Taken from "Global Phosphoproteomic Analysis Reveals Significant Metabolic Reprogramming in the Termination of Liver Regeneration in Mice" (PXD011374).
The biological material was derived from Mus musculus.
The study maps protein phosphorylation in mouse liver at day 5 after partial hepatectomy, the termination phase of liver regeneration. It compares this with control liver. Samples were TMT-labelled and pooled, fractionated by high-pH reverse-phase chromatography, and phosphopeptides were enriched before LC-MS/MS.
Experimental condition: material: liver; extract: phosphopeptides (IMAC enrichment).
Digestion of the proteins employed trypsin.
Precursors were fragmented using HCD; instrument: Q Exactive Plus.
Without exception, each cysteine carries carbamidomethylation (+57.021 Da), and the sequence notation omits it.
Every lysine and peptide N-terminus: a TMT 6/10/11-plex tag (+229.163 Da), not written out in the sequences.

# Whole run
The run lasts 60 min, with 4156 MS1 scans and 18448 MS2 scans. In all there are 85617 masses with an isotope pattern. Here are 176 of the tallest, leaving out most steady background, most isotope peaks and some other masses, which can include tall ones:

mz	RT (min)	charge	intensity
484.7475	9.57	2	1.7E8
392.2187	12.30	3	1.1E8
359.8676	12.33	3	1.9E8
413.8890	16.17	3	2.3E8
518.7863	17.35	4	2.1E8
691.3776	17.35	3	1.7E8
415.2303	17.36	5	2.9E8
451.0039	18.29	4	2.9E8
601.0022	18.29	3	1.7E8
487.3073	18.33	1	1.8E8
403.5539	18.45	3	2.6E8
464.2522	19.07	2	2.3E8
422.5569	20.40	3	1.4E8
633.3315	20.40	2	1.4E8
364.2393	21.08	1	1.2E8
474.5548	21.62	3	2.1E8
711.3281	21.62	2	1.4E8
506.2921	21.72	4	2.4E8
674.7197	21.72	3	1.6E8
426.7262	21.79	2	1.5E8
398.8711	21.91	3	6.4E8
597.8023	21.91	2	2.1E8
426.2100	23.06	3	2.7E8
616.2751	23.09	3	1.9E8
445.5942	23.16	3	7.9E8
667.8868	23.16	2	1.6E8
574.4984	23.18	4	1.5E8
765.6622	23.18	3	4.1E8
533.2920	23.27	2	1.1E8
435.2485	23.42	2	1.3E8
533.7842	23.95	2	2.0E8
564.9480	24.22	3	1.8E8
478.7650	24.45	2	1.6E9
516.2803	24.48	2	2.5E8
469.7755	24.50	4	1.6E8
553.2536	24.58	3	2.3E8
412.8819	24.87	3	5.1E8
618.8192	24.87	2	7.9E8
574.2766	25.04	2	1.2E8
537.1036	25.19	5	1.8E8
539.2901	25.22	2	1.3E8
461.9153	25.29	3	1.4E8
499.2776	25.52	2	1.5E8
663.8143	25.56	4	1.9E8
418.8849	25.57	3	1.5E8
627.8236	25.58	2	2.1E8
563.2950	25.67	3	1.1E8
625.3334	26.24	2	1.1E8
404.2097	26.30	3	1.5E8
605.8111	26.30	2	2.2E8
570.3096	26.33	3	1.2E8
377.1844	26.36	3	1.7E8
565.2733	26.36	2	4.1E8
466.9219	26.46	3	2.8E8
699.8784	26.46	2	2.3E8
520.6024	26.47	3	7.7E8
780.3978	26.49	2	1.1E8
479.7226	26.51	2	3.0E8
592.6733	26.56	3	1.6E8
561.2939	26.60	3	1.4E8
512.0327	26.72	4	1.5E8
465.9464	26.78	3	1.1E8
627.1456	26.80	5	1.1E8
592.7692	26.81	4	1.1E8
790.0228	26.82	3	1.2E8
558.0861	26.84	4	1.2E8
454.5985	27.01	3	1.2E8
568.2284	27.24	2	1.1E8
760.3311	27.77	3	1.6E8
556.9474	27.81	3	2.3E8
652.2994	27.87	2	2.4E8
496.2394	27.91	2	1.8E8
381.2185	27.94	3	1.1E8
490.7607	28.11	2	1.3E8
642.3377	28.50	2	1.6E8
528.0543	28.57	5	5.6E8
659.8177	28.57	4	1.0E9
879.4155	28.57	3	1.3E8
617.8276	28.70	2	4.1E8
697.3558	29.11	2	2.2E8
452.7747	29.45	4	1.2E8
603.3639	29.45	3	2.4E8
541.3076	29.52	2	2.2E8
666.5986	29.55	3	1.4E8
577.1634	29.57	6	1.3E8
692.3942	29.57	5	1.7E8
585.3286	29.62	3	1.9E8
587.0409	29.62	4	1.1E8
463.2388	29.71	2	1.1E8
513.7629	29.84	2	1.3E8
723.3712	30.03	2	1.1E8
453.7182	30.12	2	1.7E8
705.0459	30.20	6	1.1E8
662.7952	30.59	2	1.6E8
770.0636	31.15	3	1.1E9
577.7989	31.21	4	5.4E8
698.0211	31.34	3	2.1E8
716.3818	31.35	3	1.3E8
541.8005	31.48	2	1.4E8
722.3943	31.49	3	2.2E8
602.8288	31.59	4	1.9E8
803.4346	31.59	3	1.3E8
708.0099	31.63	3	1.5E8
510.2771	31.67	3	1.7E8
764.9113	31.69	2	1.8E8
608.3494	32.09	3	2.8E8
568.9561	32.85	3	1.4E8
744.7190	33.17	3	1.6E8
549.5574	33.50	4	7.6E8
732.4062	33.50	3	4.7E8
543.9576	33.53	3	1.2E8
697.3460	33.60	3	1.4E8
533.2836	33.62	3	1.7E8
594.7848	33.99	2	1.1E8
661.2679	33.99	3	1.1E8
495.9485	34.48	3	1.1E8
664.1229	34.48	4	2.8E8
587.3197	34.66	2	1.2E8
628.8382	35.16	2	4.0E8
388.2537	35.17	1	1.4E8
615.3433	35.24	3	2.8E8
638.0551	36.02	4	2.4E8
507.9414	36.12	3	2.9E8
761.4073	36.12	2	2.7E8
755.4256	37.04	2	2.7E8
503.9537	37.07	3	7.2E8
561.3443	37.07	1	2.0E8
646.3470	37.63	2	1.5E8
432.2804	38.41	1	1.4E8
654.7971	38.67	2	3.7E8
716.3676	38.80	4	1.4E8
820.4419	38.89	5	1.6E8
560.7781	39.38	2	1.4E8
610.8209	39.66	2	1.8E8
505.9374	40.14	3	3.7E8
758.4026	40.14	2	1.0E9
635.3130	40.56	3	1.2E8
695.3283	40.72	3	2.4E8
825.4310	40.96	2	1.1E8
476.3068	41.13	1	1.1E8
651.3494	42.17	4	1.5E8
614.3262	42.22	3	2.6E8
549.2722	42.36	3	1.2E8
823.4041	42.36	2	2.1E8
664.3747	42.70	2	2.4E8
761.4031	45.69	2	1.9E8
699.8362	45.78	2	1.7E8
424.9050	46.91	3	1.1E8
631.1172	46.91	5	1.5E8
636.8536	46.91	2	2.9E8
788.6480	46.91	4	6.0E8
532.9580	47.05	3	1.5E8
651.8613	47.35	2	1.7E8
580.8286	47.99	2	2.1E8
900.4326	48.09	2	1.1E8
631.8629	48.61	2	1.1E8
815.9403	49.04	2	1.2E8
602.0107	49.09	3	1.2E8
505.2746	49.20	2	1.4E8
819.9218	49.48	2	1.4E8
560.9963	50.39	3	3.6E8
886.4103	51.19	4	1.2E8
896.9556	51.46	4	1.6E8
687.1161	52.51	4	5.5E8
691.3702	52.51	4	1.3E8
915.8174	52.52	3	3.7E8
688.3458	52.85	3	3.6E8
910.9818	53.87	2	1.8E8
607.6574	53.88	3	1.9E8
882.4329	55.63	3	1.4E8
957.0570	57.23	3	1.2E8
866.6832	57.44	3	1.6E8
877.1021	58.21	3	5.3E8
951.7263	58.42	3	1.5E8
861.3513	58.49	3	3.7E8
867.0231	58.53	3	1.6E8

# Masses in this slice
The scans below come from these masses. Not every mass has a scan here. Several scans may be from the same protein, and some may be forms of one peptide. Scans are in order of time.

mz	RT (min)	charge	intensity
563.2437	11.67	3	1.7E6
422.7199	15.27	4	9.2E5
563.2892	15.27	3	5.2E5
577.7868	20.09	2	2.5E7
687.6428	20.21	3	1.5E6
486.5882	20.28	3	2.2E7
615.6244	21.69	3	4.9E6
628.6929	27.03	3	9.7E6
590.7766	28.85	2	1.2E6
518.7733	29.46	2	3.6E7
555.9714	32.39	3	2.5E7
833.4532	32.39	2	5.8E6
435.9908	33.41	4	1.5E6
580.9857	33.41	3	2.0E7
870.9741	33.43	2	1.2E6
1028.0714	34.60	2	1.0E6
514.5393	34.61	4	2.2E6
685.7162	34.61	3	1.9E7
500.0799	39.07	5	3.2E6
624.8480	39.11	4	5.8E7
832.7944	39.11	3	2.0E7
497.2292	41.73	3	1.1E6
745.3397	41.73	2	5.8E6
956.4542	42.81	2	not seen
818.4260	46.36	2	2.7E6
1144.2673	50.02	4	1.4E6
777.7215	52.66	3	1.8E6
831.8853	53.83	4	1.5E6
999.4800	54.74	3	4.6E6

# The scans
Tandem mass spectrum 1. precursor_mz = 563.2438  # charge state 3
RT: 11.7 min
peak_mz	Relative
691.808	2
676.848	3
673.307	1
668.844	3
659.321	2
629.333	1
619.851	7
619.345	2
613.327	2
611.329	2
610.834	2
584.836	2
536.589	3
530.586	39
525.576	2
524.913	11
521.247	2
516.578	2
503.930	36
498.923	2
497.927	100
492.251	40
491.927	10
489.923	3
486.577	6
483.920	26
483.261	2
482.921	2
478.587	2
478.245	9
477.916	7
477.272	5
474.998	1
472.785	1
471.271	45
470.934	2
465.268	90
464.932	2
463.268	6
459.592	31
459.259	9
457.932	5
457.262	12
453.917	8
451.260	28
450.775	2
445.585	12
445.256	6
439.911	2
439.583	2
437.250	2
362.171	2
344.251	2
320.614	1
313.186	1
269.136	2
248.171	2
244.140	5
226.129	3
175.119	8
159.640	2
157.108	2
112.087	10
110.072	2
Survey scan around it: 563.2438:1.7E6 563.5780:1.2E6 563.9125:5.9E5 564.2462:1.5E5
Leading candidate: none found

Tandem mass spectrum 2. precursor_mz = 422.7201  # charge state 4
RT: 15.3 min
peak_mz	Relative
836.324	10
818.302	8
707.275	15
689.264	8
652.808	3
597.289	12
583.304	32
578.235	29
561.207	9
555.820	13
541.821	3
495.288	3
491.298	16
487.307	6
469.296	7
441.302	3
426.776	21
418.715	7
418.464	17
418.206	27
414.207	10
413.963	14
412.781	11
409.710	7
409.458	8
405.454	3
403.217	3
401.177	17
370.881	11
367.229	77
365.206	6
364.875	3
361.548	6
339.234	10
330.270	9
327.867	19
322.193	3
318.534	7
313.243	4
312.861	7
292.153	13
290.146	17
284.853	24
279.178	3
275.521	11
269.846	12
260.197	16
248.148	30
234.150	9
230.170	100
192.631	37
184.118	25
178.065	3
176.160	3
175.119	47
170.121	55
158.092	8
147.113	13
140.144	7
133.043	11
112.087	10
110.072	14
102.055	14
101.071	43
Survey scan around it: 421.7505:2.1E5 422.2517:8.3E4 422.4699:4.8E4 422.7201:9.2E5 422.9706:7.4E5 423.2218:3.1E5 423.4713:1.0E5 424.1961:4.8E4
Leading candidate: HQKEECQDR
Confidence: 0.99
Runners-up: none found
Protein: Zinc finger TRAF-type-containing protein 1 (Zftraf1, P0DW87)
Fragment matches:
- imm. Q, 101.07
- imm. E, 102.06
- imm. H, 110.07
- imm. R-NH3, 112.09
- imm. C(cam), 133.04
- y1-NH3, 158.09
- y1, 175.12
- b1^2, 184.12
- intact tag, 230.17
- b2^2, 248.15
- b3^3, 284.85
- y2, 290.15
- b4^3, 327.87
- a1, 339.23
- b1, 367.23
- b5^3, 370.88
- y3-NH3, 401.18
- y3, 418.21
- prec-NH3^4, 418.46
- prec-NH3^4 13C, 418.72
- b3^2, 426.78
- internal-KE-H2O, 469.30
- internal-KE, 487.31
- b4^2, 491.30
- b2, 495.29
- b5^2, 555.82
- y4-NH3, 561.21
- y4, 578.24
- y7^2, 597.29
- y8-NH3^2, 652.81
- y5-H2O, 689.26
- y5, 707.28
- y6-H2O, 818.30
- y6, 836.32

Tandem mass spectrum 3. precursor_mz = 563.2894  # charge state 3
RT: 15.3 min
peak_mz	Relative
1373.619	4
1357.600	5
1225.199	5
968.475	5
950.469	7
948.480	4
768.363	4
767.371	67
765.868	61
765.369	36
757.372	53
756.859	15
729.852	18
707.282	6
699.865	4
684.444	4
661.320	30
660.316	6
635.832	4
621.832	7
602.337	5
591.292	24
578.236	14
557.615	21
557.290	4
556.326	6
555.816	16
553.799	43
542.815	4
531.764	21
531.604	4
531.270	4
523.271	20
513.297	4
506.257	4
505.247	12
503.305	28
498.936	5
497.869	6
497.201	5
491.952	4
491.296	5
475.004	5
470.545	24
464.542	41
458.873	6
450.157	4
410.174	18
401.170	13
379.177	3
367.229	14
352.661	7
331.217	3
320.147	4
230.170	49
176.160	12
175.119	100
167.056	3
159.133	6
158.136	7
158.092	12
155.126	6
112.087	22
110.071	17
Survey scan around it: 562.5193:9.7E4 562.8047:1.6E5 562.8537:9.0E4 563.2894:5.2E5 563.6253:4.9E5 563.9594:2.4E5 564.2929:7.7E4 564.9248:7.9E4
The same neutral mass as scan 2, in a different charge state and at about the same time. The peaks in common include scan 2's b1, b4^2, b5^2, y1, y4 and y5.
Leading candidate: HQKEECQDR
Confidence: 0.99
Runners-up: none found
Protein: Zinc finger TRAF-type-containing protein 1 (Zftraf1, P0DW87)
Fragment matches:
- imm. H, 110.07
- imm. R-NH3, 112.09
- y1-NH3, 158.09
- y1, 175.12
- intact tag, 230.17
- b1, 367.23
- b4^2, 491.30
- b5^2, 555.82
- prec-H2O^3, 557.29
- prec-NH3^3, 557.62
- y4, 578.24
- b6^2, 635.83
- y8^2, 661.32
- b7^2, 699.87
- y5, 707.28
- b8^2, 757.37

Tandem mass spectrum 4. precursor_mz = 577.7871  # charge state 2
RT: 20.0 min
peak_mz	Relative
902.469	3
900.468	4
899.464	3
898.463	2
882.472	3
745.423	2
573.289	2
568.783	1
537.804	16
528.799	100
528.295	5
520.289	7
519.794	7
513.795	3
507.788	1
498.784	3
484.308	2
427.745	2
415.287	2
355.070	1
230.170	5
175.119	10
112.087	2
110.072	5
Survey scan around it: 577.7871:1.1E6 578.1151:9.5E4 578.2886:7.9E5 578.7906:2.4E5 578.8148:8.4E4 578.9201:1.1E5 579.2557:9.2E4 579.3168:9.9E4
Leading candidate: unidentified

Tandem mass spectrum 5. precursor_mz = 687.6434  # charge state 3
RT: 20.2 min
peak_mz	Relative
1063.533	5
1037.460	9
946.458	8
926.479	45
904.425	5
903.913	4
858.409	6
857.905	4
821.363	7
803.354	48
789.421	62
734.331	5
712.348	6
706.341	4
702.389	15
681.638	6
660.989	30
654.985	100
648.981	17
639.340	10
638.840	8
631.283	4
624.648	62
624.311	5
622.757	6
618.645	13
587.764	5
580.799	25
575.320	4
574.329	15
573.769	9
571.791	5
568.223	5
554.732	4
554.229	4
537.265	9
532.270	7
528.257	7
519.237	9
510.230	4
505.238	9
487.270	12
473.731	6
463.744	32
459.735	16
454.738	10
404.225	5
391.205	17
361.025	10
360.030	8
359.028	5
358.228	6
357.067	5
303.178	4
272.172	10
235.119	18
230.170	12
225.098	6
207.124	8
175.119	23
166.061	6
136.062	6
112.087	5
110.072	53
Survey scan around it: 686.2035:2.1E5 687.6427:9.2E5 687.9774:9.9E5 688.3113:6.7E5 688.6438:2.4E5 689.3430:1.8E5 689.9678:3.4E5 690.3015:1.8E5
Leading candidate: QESCS(+79.97)PHHSQGLTQR
Confidence: 0.90
Runners-up: QES(+79.97)CSPHHSQGLTQR, 0.05
Protein: Zinc finger protein 687 (Znf687, Q9D2D7)
Fragment matches under the best match:
- imm. H, 110.07
- imm. R-NH3, 112.09
- y1, 175.12
- internal-PH-CO, 207.12
- internal-HS, 225.10
- intact tag, 230.17
- internal-PH, 235.12
- y2, 303.18
- b1, 358.23
- y3, 404.23
- y8-H2O^2, 454.74
- y8^2, 463.74
- b2, 487.27
- b7-H3PO4^2, 519.24
- y9^2, 532.27
- b7^2, 568.22
- y10-H2O^2, 571.79
- y5, 574.33
- y10^2, 580.80
- b8-H3PO4^2, 587.76
- b9-H3PO4^2, 631.28
- prec-H3PO4^3, 654.99
- prec-H2O^3, 681.64
- y6, 702.39
- a4, 706.34
- b4, 734.33
- y7, 789.42
- b5-H3PO4, 803.35
- y8, 926.48
- b7-H3PO4, 1037.46
- y9, 1063.53

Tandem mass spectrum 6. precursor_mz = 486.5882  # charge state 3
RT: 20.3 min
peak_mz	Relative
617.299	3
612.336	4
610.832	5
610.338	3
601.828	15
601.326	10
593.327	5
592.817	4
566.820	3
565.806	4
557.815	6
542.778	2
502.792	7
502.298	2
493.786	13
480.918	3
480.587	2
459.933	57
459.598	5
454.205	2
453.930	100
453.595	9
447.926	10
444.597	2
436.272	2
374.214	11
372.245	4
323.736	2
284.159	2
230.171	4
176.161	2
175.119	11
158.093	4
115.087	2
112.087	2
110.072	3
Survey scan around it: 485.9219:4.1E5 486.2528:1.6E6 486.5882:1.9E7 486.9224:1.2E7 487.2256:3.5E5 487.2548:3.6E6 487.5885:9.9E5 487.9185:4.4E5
Leading candidate: SKS(+79.97)QDQAR
Confidence: 0.55
Runners-up: S(+79.97)KSQDQAR, 0.45
Protein: Serine/threonine-protein kinase PRP4 homolog (Prp4k, Q61136)
Fragment matches under the best match:
- imm. R-NH3, 112.09
- y1-NH3, 158.09
- y1, 175.12
- intact tag, 230.17
- b3-H3PO4^2, 372.25
- y3, 374.21
- b4-H3PO4^2, 436.27
- prec-H3PO4^3, 453.93
- prec-H2O^3, 480.59
- prec-NH3^3, 480.92
- b5-H3PO4^2, 493.79
- b5^2, 542.78
- b6-H3PO4^2, 557.82
- b7-H3PO4^2, 593.33
- y5, 617.30

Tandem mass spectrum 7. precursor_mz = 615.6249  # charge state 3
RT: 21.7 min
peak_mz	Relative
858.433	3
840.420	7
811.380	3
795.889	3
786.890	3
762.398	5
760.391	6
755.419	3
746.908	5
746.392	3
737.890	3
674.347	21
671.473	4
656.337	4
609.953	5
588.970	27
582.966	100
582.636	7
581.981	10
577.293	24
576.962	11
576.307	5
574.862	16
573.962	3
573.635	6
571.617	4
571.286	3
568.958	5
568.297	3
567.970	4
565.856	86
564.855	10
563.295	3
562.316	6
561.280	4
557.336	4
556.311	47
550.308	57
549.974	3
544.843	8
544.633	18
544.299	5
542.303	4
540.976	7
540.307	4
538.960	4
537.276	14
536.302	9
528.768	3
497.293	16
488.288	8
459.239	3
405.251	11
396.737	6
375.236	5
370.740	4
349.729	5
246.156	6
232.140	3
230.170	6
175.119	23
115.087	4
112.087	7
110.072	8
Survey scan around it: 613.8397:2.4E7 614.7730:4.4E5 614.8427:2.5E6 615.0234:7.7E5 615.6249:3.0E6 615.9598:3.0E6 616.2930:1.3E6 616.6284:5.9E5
Leading candidate: TRPRS(+79.97)PS(+79.97)PVSSER
Confidence: 0.85
Runners-up: none found
Protein: Titin (Ttn, A2ASS6)
Fragment matches:
- imm. R-NH3, 112.09
- y1, 175.12
- intact tag, 230.17
- b4^2, 370.74
- b5-H3PO4^2, 405.25
- b7-H3PO4^2, 537.28
- y5, 577.29
- prec-H3PO4^3, 582.97
- prec-NH3^3, 609.95
- y6-H2O, 656.34
- y6, 674.35
- b12-H3PO4^2, 786.89
- y8-H3PO4, 840.42

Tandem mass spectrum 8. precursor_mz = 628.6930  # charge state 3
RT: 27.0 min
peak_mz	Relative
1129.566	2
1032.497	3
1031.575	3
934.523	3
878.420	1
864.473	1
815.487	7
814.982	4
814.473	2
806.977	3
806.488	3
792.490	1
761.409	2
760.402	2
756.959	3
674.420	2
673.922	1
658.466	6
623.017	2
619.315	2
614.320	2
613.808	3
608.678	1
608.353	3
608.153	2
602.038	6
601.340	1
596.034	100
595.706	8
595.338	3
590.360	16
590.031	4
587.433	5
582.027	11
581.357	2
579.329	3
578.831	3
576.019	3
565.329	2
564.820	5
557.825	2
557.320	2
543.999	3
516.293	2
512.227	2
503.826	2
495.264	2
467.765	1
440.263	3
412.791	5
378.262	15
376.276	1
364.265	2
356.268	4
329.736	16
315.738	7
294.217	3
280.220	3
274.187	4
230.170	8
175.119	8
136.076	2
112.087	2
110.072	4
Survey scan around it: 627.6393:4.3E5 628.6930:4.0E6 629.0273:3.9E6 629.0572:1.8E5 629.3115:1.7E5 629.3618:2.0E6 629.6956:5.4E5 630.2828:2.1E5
Leading candidate: KAPPPGPSRPS(+79.97)VR
Confidence: 0.95
Runners-up: KAPPPGPS(+79.97)RPSVR, 0.05
Protein: Splicing regulator ARVCF (Arvcf, P98203)
Fragment matches under the best match:
- imm. R-NH3, 112.09
- y1, 175.12
- intact tag, 230.17
- y2, 274.19
- b1^2, 294.22
- b2^2, 329.74
- b3^2, 378.26
- y4-H3PO4, 440.26
- y9-H3PO4^2, 467.77
- internal-PGPSR, 495.26
- b6^2, 503.83
- y10-H3PO4^2, 516.29
- y11-H3PO4^2, 564.82
- b1, 587.43
- prec-H3PO4^3, 596.03
- y11^2, 613.81
- prec-NH3^3, 623.02
- b2, 658.47
- b9^2, 673.92
- b9^2 13C, 674.42
- b11-H3PO4^2, 756.96
- b12-H3PO4^2, 806.49
- y7, 878.42
- y9-H3PO4, 934.52
- y10-H3PO4, 1031.58
- y9, 1032.50

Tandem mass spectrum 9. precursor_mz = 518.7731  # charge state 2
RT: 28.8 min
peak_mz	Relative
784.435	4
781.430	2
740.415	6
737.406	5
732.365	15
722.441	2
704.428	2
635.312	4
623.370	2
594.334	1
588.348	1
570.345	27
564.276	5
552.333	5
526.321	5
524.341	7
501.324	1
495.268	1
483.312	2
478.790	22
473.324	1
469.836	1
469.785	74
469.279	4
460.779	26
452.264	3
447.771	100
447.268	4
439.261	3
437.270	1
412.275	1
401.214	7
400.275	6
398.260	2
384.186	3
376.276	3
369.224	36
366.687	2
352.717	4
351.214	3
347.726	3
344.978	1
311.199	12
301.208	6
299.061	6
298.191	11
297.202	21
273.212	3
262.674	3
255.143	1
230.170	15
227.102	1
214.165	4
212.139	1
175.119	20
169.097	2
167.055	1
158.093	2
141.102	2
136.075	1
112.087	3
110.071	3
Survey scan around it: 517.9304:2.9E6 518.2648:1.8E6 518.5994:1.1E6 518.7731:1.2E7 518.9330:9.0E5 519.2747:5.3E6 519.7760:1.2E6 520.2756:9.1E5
Leading candidate: AVTS(+79.97)PPR
Confidence: 0.95
Runners-up: none found
Protein: Titin (Ttn, A2ASS6)
Fragment matches:
- imm. R-NH3, 112.09
- y1-NH3, 158.09
- y1, 175.12
- intact tag, 230.17
- y2-NH3, 255.14
- a1, 273.21
- b1, 301.21
- y3-H2O, 351.21
- y3, 369.22
- b2, 400.28
- prec-H3PO4^2, 469.79
- a3, 473.32
- b3-H2O, 483.31
- b3, 501.32
- b4-H3PO4, 570.35

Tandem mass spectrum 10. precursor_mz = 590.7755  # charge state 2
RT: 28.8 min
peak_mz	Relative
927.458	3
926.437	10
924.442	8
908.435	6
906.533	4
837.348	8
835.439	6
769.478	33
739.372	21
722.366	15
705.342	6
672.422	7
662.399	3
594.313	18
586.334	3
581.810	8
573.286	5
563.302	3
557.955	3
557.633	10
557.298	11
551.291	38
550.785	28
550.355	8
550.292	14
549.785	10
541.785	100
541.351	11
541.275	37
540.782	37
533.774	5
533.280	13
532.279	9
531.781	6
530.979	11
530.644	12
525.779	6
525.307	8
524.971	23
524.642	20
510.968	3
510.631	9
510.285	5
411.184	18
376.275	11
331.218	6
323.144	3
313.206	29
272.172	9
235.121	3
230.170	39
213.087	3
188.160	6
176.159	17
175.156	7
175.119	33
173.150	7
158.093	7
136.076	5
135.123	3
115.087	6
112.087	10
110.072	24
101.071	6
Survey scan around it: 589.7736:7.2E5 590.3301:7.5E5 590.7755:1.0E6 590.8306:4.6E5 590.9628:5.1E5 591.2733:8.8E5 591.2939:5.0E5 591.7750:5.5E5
Leading candidate: unidentified

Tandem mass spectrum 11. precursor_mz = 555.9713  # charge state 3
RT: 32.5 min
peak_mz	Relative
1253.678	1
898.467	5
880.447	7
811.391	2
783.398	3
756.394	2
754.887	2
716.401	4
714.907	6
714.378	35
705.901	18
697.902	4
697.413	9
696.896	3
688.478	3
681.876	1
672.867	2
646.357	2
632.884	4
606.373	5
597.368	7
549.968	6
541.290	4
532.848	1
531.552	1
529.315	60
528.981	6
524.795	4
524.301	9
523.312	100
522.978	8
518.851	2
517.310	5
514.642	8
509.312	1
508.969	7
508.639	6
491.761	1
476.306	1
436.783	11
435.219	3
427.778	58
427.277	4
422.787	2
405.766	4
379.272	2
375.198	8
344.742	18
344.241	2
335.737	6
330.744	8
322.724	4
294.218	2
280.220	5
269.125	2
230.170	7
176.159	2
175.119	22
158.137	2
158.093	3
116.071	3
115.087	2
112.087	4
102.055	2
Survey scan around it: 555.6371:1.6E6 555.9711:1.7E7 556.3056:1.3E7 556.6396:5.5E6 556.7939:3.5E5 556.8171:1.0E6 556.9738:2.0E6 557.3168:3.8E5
Leading candidate: KTPS(+79.97)PIEAER
Confidence: 0.98
Runners-up: none found
Protein: Titin (Ttn, A2ASS6)
Fragment matches:
- imm. E, 102.06
- imm. R-NH3, 112.09
- y1-NH3, 158.09
- y1, 175.12
- intact tag, 230.17
- b1^2, 294.22
- b2-H2O^2, 335.74
- b2^2, 344.74
- y3, 375.20
- b4-H3PO4^2, 427.78
- b5-H3PO4^2, 476.31
- prec-H3PO4^3, 523.31
- b6-H3PO4^2, 532.85
- prec-H2O^3, 549.97
- b7-H3PO4^2, 597.37
- b8-H3PO4^2, 632.88
- b7^2, 646.36
- b8-H2O^2, 672.87
- b8^2, 681.88
- b2, 688.48
- b9-H3PO4^2, 697.41
- y6, 714.38
- y7-H3PO4, 783.40
- y8-H3PO4, 880.45

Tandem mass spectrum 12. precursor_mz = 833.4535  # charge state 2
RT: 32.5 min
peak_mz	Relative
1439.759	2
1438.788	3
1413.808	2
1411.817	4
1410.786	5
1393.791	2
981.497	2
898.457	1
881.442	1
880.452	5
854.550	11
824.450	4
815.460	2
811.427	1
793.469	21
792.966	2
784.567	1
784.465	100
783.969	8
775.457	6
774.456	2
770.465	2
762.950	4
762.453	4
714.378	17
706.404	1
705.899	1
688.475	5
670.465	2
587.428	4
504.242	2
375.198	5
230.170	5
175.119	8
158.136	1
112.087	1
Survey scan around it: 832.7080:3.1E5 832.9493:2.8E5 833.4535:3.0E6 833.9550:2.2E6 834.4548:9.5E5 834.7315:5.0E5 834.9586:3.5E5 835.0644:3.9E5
Same neutral mass as scan 11, in a different charge state and at about the same time. Shared peaks include that scan's b2, y1, y3 and y6.
Leading candidate: KTPS(+79.97)PIEAER
Confidence: 0.95
Runners-up: none found
Protein: Titin (Ttn, A2ASS6)
Fragment matches:
- imm. R-NH3, 112.09
- y1, 175.12
- intact tag, 230.17
- y3, 375.20
- y4, 504.24
- b1, 587.43
- b2-H2O, 670.47
- b2, 688.48
- y6, 714.38
- prec-H3PO4^2, 784.47
- prec-H2O^2, 824.45
- b4-H3PO4, 854.55
- y8-H3PO4, 880.45
- y9-H3PO4, 981.50

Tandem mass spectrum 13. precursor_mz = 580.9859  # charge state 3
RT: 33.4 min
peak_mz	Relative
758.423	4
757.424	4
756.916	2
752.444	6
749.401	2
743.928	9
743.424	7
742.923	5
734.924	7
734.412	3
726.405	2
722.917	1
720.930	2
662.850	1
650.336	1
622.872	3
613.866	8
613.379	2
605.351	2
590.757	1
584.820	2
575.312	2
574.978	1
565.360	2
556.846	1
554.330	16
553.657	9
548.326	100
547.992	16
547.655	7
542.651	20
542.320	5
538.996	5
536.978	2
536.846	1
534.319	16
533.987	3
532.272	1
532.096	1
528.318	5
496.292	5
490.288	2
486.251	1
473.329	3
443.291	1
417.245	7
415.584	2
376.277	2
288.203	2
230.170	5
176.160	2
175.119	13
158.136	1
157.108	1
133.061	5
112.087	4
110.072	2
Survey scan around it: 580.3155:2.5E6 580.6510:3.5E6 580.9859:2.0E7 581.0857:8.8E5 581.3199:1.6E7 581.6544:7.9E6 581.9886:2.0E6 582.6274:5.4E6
Leading candidate: GRLS(+79.97)KEDIER
Confidence: 0.90
Runners-up: none found
Protein: Heat shock cognate 71 kDa protein (Hspa8, P63017)
Fragment matches:
- imm. R-NH3, 112.09
- y1-H2O, 157.11
- y1, 175.12
- intact tag, 230.17
- y3, 417.25
- b2, 443.29
- y4, 532.27
- prec-H3PO4^3, 548.33
- prec-H2O^3, 574.98
- prec-NH3^3, 575.31
- b7-H3PO4^2, 613.87
- b7^2, 662.85
- b9-H3PO4^2, 734.92

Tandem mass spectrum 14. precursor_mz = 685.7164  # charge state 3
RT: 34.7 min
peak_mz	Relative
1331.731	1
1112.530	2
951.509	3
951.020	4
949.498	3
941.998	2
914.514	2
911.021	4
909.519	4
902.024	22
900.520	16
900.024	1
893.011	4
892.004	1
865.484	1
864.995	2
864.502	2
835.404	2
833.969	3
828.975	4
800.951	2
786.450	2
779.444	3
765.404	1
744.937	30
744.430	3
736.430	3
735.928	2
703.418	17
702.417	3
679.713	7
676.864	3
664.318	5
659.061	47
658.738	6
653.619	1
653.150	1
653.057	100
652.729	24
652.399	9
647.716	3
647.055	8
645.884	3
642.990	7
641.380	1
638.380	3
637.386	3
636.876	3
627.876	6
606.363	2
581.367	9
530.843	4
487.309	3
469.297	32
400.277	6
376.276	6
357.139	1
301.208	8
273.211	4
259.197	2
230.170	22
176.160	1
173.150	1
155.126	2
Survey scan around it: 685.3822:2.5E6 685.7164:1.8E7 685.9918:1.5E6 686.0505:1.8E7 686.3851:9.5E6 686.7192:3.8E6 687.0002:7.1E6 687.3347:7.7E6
Leading candidate: AVS(+79.97)PTETKPTEK
Confidence: 0.98
Runners-up: none found
Protein: Titin (Ttn, A2ASS6)
Fragment matches:
- intact tag, 230.17
- a1, 273.21
- b1, 301.21
- y1, 376.28
- b2, 400.28
- b3-H3PO4, 469.30
- y2-H2O, 487.31
- y5^2, 530.84
- y6^2, 581.37
- y3, 606.36
- b8-H3PO4^2, 627.88
- y7-H2O^2, 636.88
- y7^2, 645.88
- prec-H3PO4^3, 653.06
- b4, 664.32
- b8^2, 676.86
- prec-H2O^3, 679.71
- y4, 703.42
- y9-H2O^2, 735.93
- y9-NH3^2, 736.43
- y9^2, 744.94
- y10-H3PO4^2, 779.44
- internal-PTETK, 786.45
- y11-H3PO4^2, 828.98

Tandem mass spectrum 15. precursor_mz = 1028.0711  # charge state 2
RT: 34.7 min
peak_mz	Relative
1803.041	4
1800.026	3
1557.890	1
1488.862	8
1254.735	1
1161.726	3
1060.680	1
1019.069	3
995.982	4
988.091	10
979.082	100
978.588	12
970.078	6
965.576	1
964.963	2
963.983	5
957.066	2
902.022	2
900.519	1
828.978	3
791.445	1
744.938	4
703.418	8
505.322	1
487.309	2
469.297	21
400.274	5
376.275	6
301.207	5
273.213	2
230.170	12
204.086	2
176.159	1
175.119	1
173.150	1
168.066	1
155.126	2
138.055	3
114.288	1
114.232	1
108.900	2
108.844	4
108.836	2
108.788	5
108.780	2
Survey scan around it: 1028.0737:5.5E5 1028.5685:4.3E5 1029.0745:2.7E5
Same neutral mass as scan 14, at another charge and at about the same time. Recurring here: that scan's b1, b2, y1, y4 and y9^2.
Leading candidate: AVS(+79.97)PTETKPTEK
Confidence: 0.99
Runners-up: none found
Protein: Titin (Ttn, A2ASS6)
Fragment matches:
- intact tag, 230.17
- a1, 273.21
- b1, 301.21
- y1, 376.28
- b2, 400.27
- b3-H3PO4, 469.30
- y2-H2O, 487.31
- y2, 505.32
- y4, 703.42
- y9^2, 744.94
- b11-H3PO4^2, 791.45
- y11-H3PO4^2, 828.98
- prec-H3PO4^2, 979.08
- prec-H2O^2, 1019.07
- y5, 1060.68
- y6, 1161.73
- b8-H3PO4, 1254.74
- y9, 1488.86
- y10-H3PO4, 1557.89

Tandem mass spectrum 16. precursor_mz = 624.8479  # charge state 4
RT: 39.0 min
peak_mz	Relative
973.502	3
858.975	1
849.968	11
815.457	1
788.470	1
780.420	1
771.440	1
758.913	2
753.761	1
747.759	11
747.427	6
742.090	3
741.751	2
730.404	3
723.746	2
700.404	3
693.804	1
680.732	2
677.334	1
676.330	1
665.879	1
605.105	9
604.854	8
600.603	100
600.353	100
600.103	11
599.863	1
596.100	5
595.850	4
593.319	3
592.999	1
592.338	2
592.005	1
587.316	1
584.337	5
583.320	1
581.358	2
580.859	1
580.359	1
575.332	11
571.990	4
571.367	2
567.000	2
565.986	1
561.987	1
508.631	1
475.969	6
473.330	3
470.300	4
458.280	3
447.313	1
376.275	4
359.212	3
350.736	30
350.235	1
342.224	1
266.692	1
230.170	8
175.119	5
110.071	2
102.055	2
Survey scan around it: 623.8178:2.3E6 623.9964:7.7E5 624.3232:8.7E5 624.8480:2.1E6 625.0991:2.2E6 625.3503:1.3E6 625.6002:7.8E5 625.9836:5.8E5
Leading candidate: EVIEASDKEGLS(+79.97)PAKR
Confidence: 0.99
Runners-up: none found
Protein: Serine/threonine-protein kinase PRP4 homolog (Prp4k, Q61136)
Fragment matches:
- imm. E, 102.06
- y1, 175.12
- intact tag, 230.17
- y2^2, 266.69
- y4-NH3^2, 342.22
- y4^2, 350.74
- b1, 359.21
- b2, 458.28
- y7-H3PO4^2, 470.30
- y9^3, 508.63
- b3, 571.37
- prec-H3PO4^4, 600.35
- prec-H3PO4^4 13C, 600.60
- b8^2, 665.88
- b4, 700.40
- b9^2, 730.40
- b10^2, 758.91
- b5, 771.44
- b11^2, 815.46
- b12-H3PO4^2, 849.97
- b7, 973.50

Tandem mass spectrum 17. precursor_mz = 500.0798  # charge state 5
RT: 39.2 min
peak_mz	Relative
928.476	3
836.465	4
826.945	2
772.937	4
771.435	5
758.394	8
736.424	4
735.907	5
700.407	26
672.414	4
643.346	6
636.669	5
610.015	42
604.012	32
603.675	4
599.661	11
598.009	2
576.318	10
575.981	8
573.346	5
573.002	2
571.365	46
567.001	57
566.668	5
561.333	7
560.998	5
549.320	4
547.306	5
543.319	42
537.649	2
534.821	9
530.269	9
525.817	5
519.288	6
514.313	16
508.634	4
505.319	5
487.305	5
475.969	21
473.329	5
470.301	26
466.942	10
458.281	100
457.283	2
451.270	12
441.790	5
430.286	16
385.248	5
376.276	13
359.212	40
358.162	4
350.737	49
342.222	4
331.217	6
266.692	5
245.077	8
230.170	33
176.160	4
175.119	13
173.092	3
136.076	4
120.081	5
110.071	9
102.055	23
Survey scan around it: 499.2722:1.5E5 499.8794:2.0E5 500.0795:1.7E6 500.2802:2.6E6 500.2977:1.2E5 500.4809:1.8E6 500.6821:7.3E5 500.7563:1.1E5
The same neutral mass as scan 16, in a different charge state and at about the same time. Shared peaks include scan 16's b1, b2, b3, b4, y1, y2^2 and y4^2.
Leading candidate: EVIEASDKEGLS(+79.97)PAKR
Confidence: 0.99
Runners-up: none found
Protein: Serine/threonine-protein kinase PRP4 homolog (Prp4k, Q61136)
Fragment matches:
- imm. E, 102.06
- y1, 175.12
- intact tag, 230.17
- y2^2, 266.69
- a1, 331.22
- y4-NH3^2, 342.22
- y4^2, 350.74
- b1, 359.21
- y5-H3PO4^2, 385.25
- a2, 430.29
- y6-H3PO4^2, 441.79
- b2, 458.28
- y7-H3PO4^2, 470.30
- internal-KE, 487.31
- y7^2, 519.29
- y8-H3PO4^2, 534.82
- b3, 571.37
- y11^3, 575.98
- y11^3 13C, 576.32
- y12^3, 599.66
- a4, 672.41
- b4, 700.41

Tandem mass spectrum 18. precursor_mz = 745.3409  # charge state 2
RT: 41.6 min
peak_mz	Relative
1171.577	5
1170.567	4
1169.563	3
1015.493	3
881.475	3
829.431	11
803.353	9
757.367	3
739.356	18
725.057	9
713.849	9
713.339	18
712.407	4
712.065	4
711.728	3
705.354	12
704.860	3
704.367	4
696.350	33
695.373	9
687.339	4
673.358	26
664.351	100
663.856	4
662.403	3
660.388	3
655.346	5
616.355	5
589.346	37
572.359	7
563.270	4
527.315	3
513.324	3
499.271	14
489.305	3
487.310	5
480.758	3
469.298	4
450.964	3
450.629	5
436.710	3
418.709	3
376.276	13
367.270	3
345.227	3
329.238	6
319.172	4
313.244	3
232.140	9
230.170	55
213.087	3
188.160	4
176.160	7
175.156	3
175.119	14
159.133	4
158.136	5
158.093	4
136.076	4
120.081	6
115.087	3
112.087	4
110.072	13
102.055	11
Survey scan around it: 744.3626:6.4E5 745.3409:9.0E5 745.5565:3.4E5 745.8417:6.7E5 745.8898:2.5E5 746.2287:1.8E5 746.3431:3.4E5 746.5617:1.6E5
Leading candidate: M(+15.99)ADGGGS(+79.97)PFLGR
Confidence: 0.99
Runners-up: none found
Protein: Vinexin (Sorbs3, Q9R1Z8)
Fragment matches:
- imm. R-NH3, 112.09
- imm. F, 120.08
- y1-NH3, 158.09
- y1, 175.12
- intact tag, 230.17
- y2, 232.14
- y3, 345.23
- b3-CH4SO, 499.27
- b3, 563.27
- y5, 589.35
- prec-H3PO4^2, 696.35
- prec-CH4SO^2, 713.34
- b7-H3PO4, 803.35
- y9-H3PO4, 829.43
- y11-H3PO4, 1015.49

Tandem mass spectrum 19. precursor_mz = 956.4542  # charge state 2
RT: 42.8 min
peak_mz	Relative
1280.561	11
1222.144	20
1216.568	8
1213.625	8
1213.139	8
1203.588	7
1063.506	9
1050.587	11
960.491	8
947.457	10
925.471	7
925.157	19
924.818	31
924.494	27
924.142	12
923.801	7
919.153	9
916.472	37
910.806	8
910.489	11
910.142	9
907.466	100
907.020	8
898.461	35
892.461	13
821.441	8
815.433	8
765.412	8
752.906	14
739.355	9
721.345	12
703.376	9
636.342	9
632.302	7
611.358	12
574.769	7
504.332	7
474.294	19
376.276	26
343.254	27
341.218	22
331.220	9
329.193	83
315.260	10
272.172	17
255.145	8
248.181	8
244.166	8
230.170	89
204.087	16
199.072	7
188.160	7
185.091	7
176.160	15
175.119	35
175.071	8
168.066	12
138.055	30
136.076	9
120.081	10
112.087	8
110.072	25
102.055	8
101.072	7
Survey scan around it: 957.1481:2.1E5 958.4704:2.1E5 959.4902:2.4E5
Leading candidate: LMHSSS(+79.97)LTNSCIPR
Confidence: 0.30
Runners-up: LMHS(+79.97)SSLTNSCIPR, 0.30; LMHSS(+79.97)SLTNSCIPR, 0.25
Protein: 3',5'-cyclic-AMP phosphodiesterase 4D (Pde4d, Q01063)
Fragment matches under the best match:
- imm. H, 110.07
- imm. R-NH3, 112.09
- y1, 175.12
- intact tag, 230.17
- y2-NH3, 255.15
- y2, 272.17
- a1, 315.26
- b1, 343.25
- b2, 474.29
- b8-H2O^2, 574.77
- b3, 611.36
- prec-H3PO4^2, 907.47
- prec-H2O^2, 947.46
- y8, 960.49
- y11-H3PO4, 1203.59

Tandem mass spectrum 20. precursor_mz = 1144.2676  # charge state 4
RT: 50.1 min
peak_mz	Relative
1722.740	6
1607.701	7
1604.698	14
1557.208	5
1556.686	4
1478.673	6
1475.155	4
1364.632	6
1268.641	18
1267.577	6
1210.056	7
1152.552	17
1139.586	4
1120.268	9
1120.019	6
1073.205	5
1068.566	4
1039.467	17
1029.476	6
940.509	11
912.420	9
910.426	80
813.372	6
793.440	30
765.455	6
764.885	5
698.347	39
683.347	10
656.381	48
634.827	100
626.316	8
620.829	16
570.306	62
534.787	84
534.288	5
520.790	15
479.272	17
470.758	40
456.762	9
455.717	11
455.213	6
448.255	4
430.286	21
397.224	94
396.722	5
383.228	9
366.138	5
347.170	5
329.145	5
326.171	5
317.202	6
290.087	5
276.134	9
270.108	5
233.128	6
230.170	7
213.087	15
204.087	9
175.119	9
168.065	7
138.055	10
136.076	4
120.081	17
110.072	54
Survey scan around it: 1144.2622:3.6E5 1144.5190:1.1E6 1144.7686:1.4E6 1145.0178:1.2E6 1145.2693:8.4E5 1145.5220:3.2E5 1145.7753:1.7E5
Leading candidate: SLPEHFQAEPYGLEDDTRS(+79.97)LAADDEGGPDLEPDYSTATR
Confidence: 0.65
Runners-up: SLPEHFQAEPYGLEDDT(+79.97)RSLAADDEGGPDLEPDYSTATR, 0.30
Protein: Splicing regulator ARVCF (Arvcf, P98203)
Fragment matches under the best match:
- imm. H, 110.07
- imm. F, 120.08
- imm. Y, 136.08
- y1, 175.12
- internal-PD, 213.09
- intact tag, 230.17
- internal-GPD, 270.11
- internal-FQ, 276.13
- b1, 317.20
- internal-PDL, 326.17
- internal-QAE, 329.15
- internal-FQA, 347.17
- b5^2, 397.22
- b2, 430.29
- y4, 448.26
- internal-PDLE, 455.21
- y8^2, 455.72
- b6^2, 470.76
- b7^2, 534.79
- b8^2, 570.31
- b9-NH3^2, 626.32
- b9^2, 634.83
- b4, 656.38
- b10^2, 683.35
- y6, 698.35
- b11^2, 764.89
- b5, 793.44
- y7, 813.37
- y8, 910.43
- b6, 940.51
- b16^2, 1029.48
- y9, 1039.47
- b7, 1068.57
- y10, 1152.55
- y23-H3PO4^2, 1210.06
- y11, 1267.58
- b9, 1268.64
- y12, 1364.63
- b24-H2O^2, 1475.16
- y14, 1478.67
- y30-H3PO4^2, 1604.70
- y16, 1722.74

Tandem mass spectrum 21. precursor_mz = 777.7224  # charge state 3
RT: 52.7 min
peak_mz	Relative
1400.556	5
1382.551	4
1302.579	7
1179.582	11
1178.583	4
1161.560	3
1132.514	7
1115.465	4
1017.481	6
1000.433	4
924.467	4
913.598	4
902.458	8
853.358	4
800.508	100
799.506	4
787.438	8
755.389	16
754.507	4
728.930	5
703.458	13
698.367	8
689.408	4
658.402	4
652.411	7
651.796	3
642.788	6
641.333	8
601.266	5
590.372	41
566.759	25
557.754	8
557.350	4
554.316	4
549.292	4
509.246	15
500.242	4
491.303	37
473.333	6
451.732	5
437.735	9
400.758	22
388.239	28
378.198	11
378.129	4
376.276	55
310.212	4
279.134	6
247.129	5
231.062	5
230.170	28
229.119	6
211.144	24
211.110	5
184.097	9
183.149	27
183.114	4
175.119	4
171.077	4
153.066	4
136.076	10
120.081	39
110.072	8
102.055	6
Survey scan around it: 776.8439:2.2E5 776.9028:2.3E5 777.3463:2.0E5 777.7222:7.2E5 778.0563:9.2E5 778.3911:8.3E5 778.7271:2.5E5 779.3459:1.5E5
Leading candidate: GTPS(+79.97)SGGFDDSTLPLVDK
Confidence: 0.60
Runners-up: GTPSS(+79.97)GGFDDSTLPLVDK, 0.40
Protein: Splicing regulator ARVCF (Arvcf, P98203)
Fragment matches under the best match:
- imm. F, 120.08
- internal-LP-CO, 183.15
- internal-LP, 211.14
- intact tag, 230.17
- internal-DD, 231.06
- internal-PLV, 310.21
- y1, 376.28
- internal-FDD, 378.13
- b2, 388.24
- y5^2, 400.76
- y2, 491.30
- b4-H3PO4, 554.32
- y3, 590.37
- b6-H3PO4, 698.37
- y4, 703.46
- b7-H3PO4, 755.39
- y5, 800.51
- b7, 853.36
- b8-H3PO4, 902.46
- y6, 913.60
- b8, 1000.43
- b9-H3PO4, 1017.48
- b9, 1115.47
- b10-H3PO4, 1132.51
- b12-H2O, 1400.56

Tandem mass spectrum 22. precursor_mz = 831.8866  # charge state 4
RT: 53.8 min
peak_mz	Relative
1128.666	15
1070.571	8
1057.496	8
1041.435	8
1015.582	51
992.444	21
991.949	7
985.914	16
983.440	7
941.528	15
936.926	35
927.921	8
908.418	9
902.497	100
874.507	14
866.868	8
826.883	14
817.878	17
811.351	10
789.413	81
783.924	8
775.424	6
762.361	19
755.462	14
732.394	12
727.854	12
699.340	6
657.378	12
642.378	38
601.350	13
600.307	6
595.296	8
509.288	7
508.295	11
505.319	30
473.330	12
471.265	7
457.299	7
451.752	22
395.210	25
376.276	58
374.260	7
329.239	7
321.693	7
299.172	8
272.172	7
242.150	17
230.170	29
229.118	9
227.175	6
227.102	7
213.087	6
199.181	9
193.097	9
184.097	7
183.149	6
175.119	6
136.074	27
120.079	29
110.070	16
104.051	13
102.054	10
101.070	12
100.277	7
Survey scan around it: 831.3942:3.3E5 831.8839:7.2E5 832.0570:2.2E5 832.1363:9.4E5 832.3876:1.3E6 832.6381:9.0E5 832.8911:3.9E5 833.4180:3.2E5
Leading candidate: VQSGMGLILQGYES(+79.97)GS(+79.97)EEEGEIHEK
Confidence: 0.95
Runners-up: none found
Protein: Serine/threonine-protein kinase PRP4 homolog (Prp4k, Q61136)
Fragment matches:
- imm. Q, 101.07
- imm. E, 102.05
- imm. M, 104.05
- imm. H, 110.07
- imm. Y, 136.07
- internal-LI-CO, 199.18
- internal-LI, 227.18
- intact tag, 230.17
- internal-LQ, 242.15
- internal-LQG, 299.17
- y3^2, 321.69
- b1, 329.24
- y1, 376.28
- b2, 457.30
- y6^2, 471.27
- y2, 505.32
- y8^2, 600.31
- b4, 601.35
- y3, 642.38
- y10-H3PO4^2, 699.34
- y11-H3PO4^2, 727.85
- b5, 732.39
- y4, 755.46
- b6, 789.41
- y12-H3PO4^2, 811.35
- a7, 874.51
- b7, 902.50
- y6, 941.53
- y15-H3PO4^2, 985.91
- b8, 1015.58
- y7, 1070.57
- b9, 1128.67

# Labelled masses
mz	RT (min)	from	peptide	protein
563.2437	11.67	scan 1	no label	-
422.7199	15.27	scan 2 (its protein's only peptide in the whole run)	HQKEECQDR	Zftraf1 (rests on one peptide)
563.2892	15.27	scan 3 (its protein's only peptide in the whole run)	HQKEECQDR	Zftraf1 (rests on one peptide)
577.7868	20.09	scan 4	no label	-
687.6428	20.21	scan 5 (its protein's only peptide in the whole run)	QESCS(+79.97)PHHSQGLTQR (site uncertain)	Znf687 (rests on one peptide)
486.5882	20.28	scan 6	SKS(+79.97)QDQAR (site uncertain)	Prp4k
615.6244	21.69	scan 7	TRPRS(+79.97)PS(+79.97)PVSSER	Ttn
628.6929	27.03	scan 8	KAPPPGPSRPS(+79.97)VR (site uncertain)	Arvcf
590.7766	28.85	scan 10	no label	-
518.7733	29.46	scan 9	AVTS(+79.97)PPR	Ttn
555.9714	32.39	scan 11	KTPS(+79.97)PIEAER	Ttn
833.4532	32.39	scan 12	KTPS(+79.97)PIEAER	Ttn
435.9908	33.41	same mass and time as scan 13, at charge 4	GRLS(+79.97)KEDIER	Hspa8
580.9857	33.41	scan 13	GRLS(+79.97)KEDIER	Hspa8
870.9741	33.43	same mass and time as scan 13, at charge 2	GRLS(+79.97)KEDIER	Hspa8
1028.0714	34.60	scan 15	AVS(+79.97)PTETKPTEK	Ttn
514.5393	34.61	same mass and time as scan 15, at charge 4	AVS(+79.97)PTETKPTEK	Ttn
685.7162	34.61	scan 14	AVS(+79.97)PTETKPTEK	Ttn
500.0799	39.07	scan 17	EVIEASDKEGLS(+79.97)PAKR	Prp4k
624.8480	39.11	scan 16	EVIEASDKEGLS(+79.97)PAKR	Prp4k
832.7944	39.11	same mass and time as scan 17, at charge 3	EVIEASDKEGLS(+79.97)PAKR	Prp4k
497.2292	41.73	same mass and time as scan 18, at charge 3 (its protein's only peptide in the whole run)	M(+15.99)ADGGGS(+79.97)PFLGR	Sorbs3 (rests on one peptide)
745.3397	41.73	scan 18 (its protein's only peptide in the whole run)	M(+15.99)ADGGGS(+79.97)PFLGR	Sorbs3 (rests on one peptide)
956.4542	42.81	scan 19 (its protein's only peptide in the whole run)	LMHSSS(+79.97)LTNSCIPR (site uncertain)	Pde4d (rests on one peptide)
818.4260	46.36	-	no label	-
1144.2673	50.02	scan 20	SLPEHFQAEPYGLEDDTRS(+79.97)LAADDEGGPDLEPDYSTATR (site uncertain)	Arvcf
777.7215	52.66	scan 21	GTPS(+79.97)SGGFDDSTLPLVDK (site uncertain)	Arvcf
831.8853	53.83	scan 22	VQSGMGLILQGYES(+79.97)GS(+79.97)EEEGEIHEK	Prp4k
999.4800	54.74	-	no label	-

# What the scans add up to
- Scans 6, 16, 17 and 22: 3 peptides of Serine/threonine-protein kinase PRP4 homolog (Prp4k, Q61136). These scans cover residues 83-98, 130-154 and 231-238 of its 1007 residues.
- Scans 7, 9, 11, 12, 14 and 15: 4 peptides of Titin (Ttn, A2ASS6). These scans cover residues 12868-12877, 34103-34115, 34448-34454 and 34486-34497 of its 35213 residues.
- Scans 8, 20 and 21: 3 peptides of Splicing regulator ARVCF (Arvcf, P98203). These scans cover residues 251-289, 861-878 and 933-945 of its 962 residues.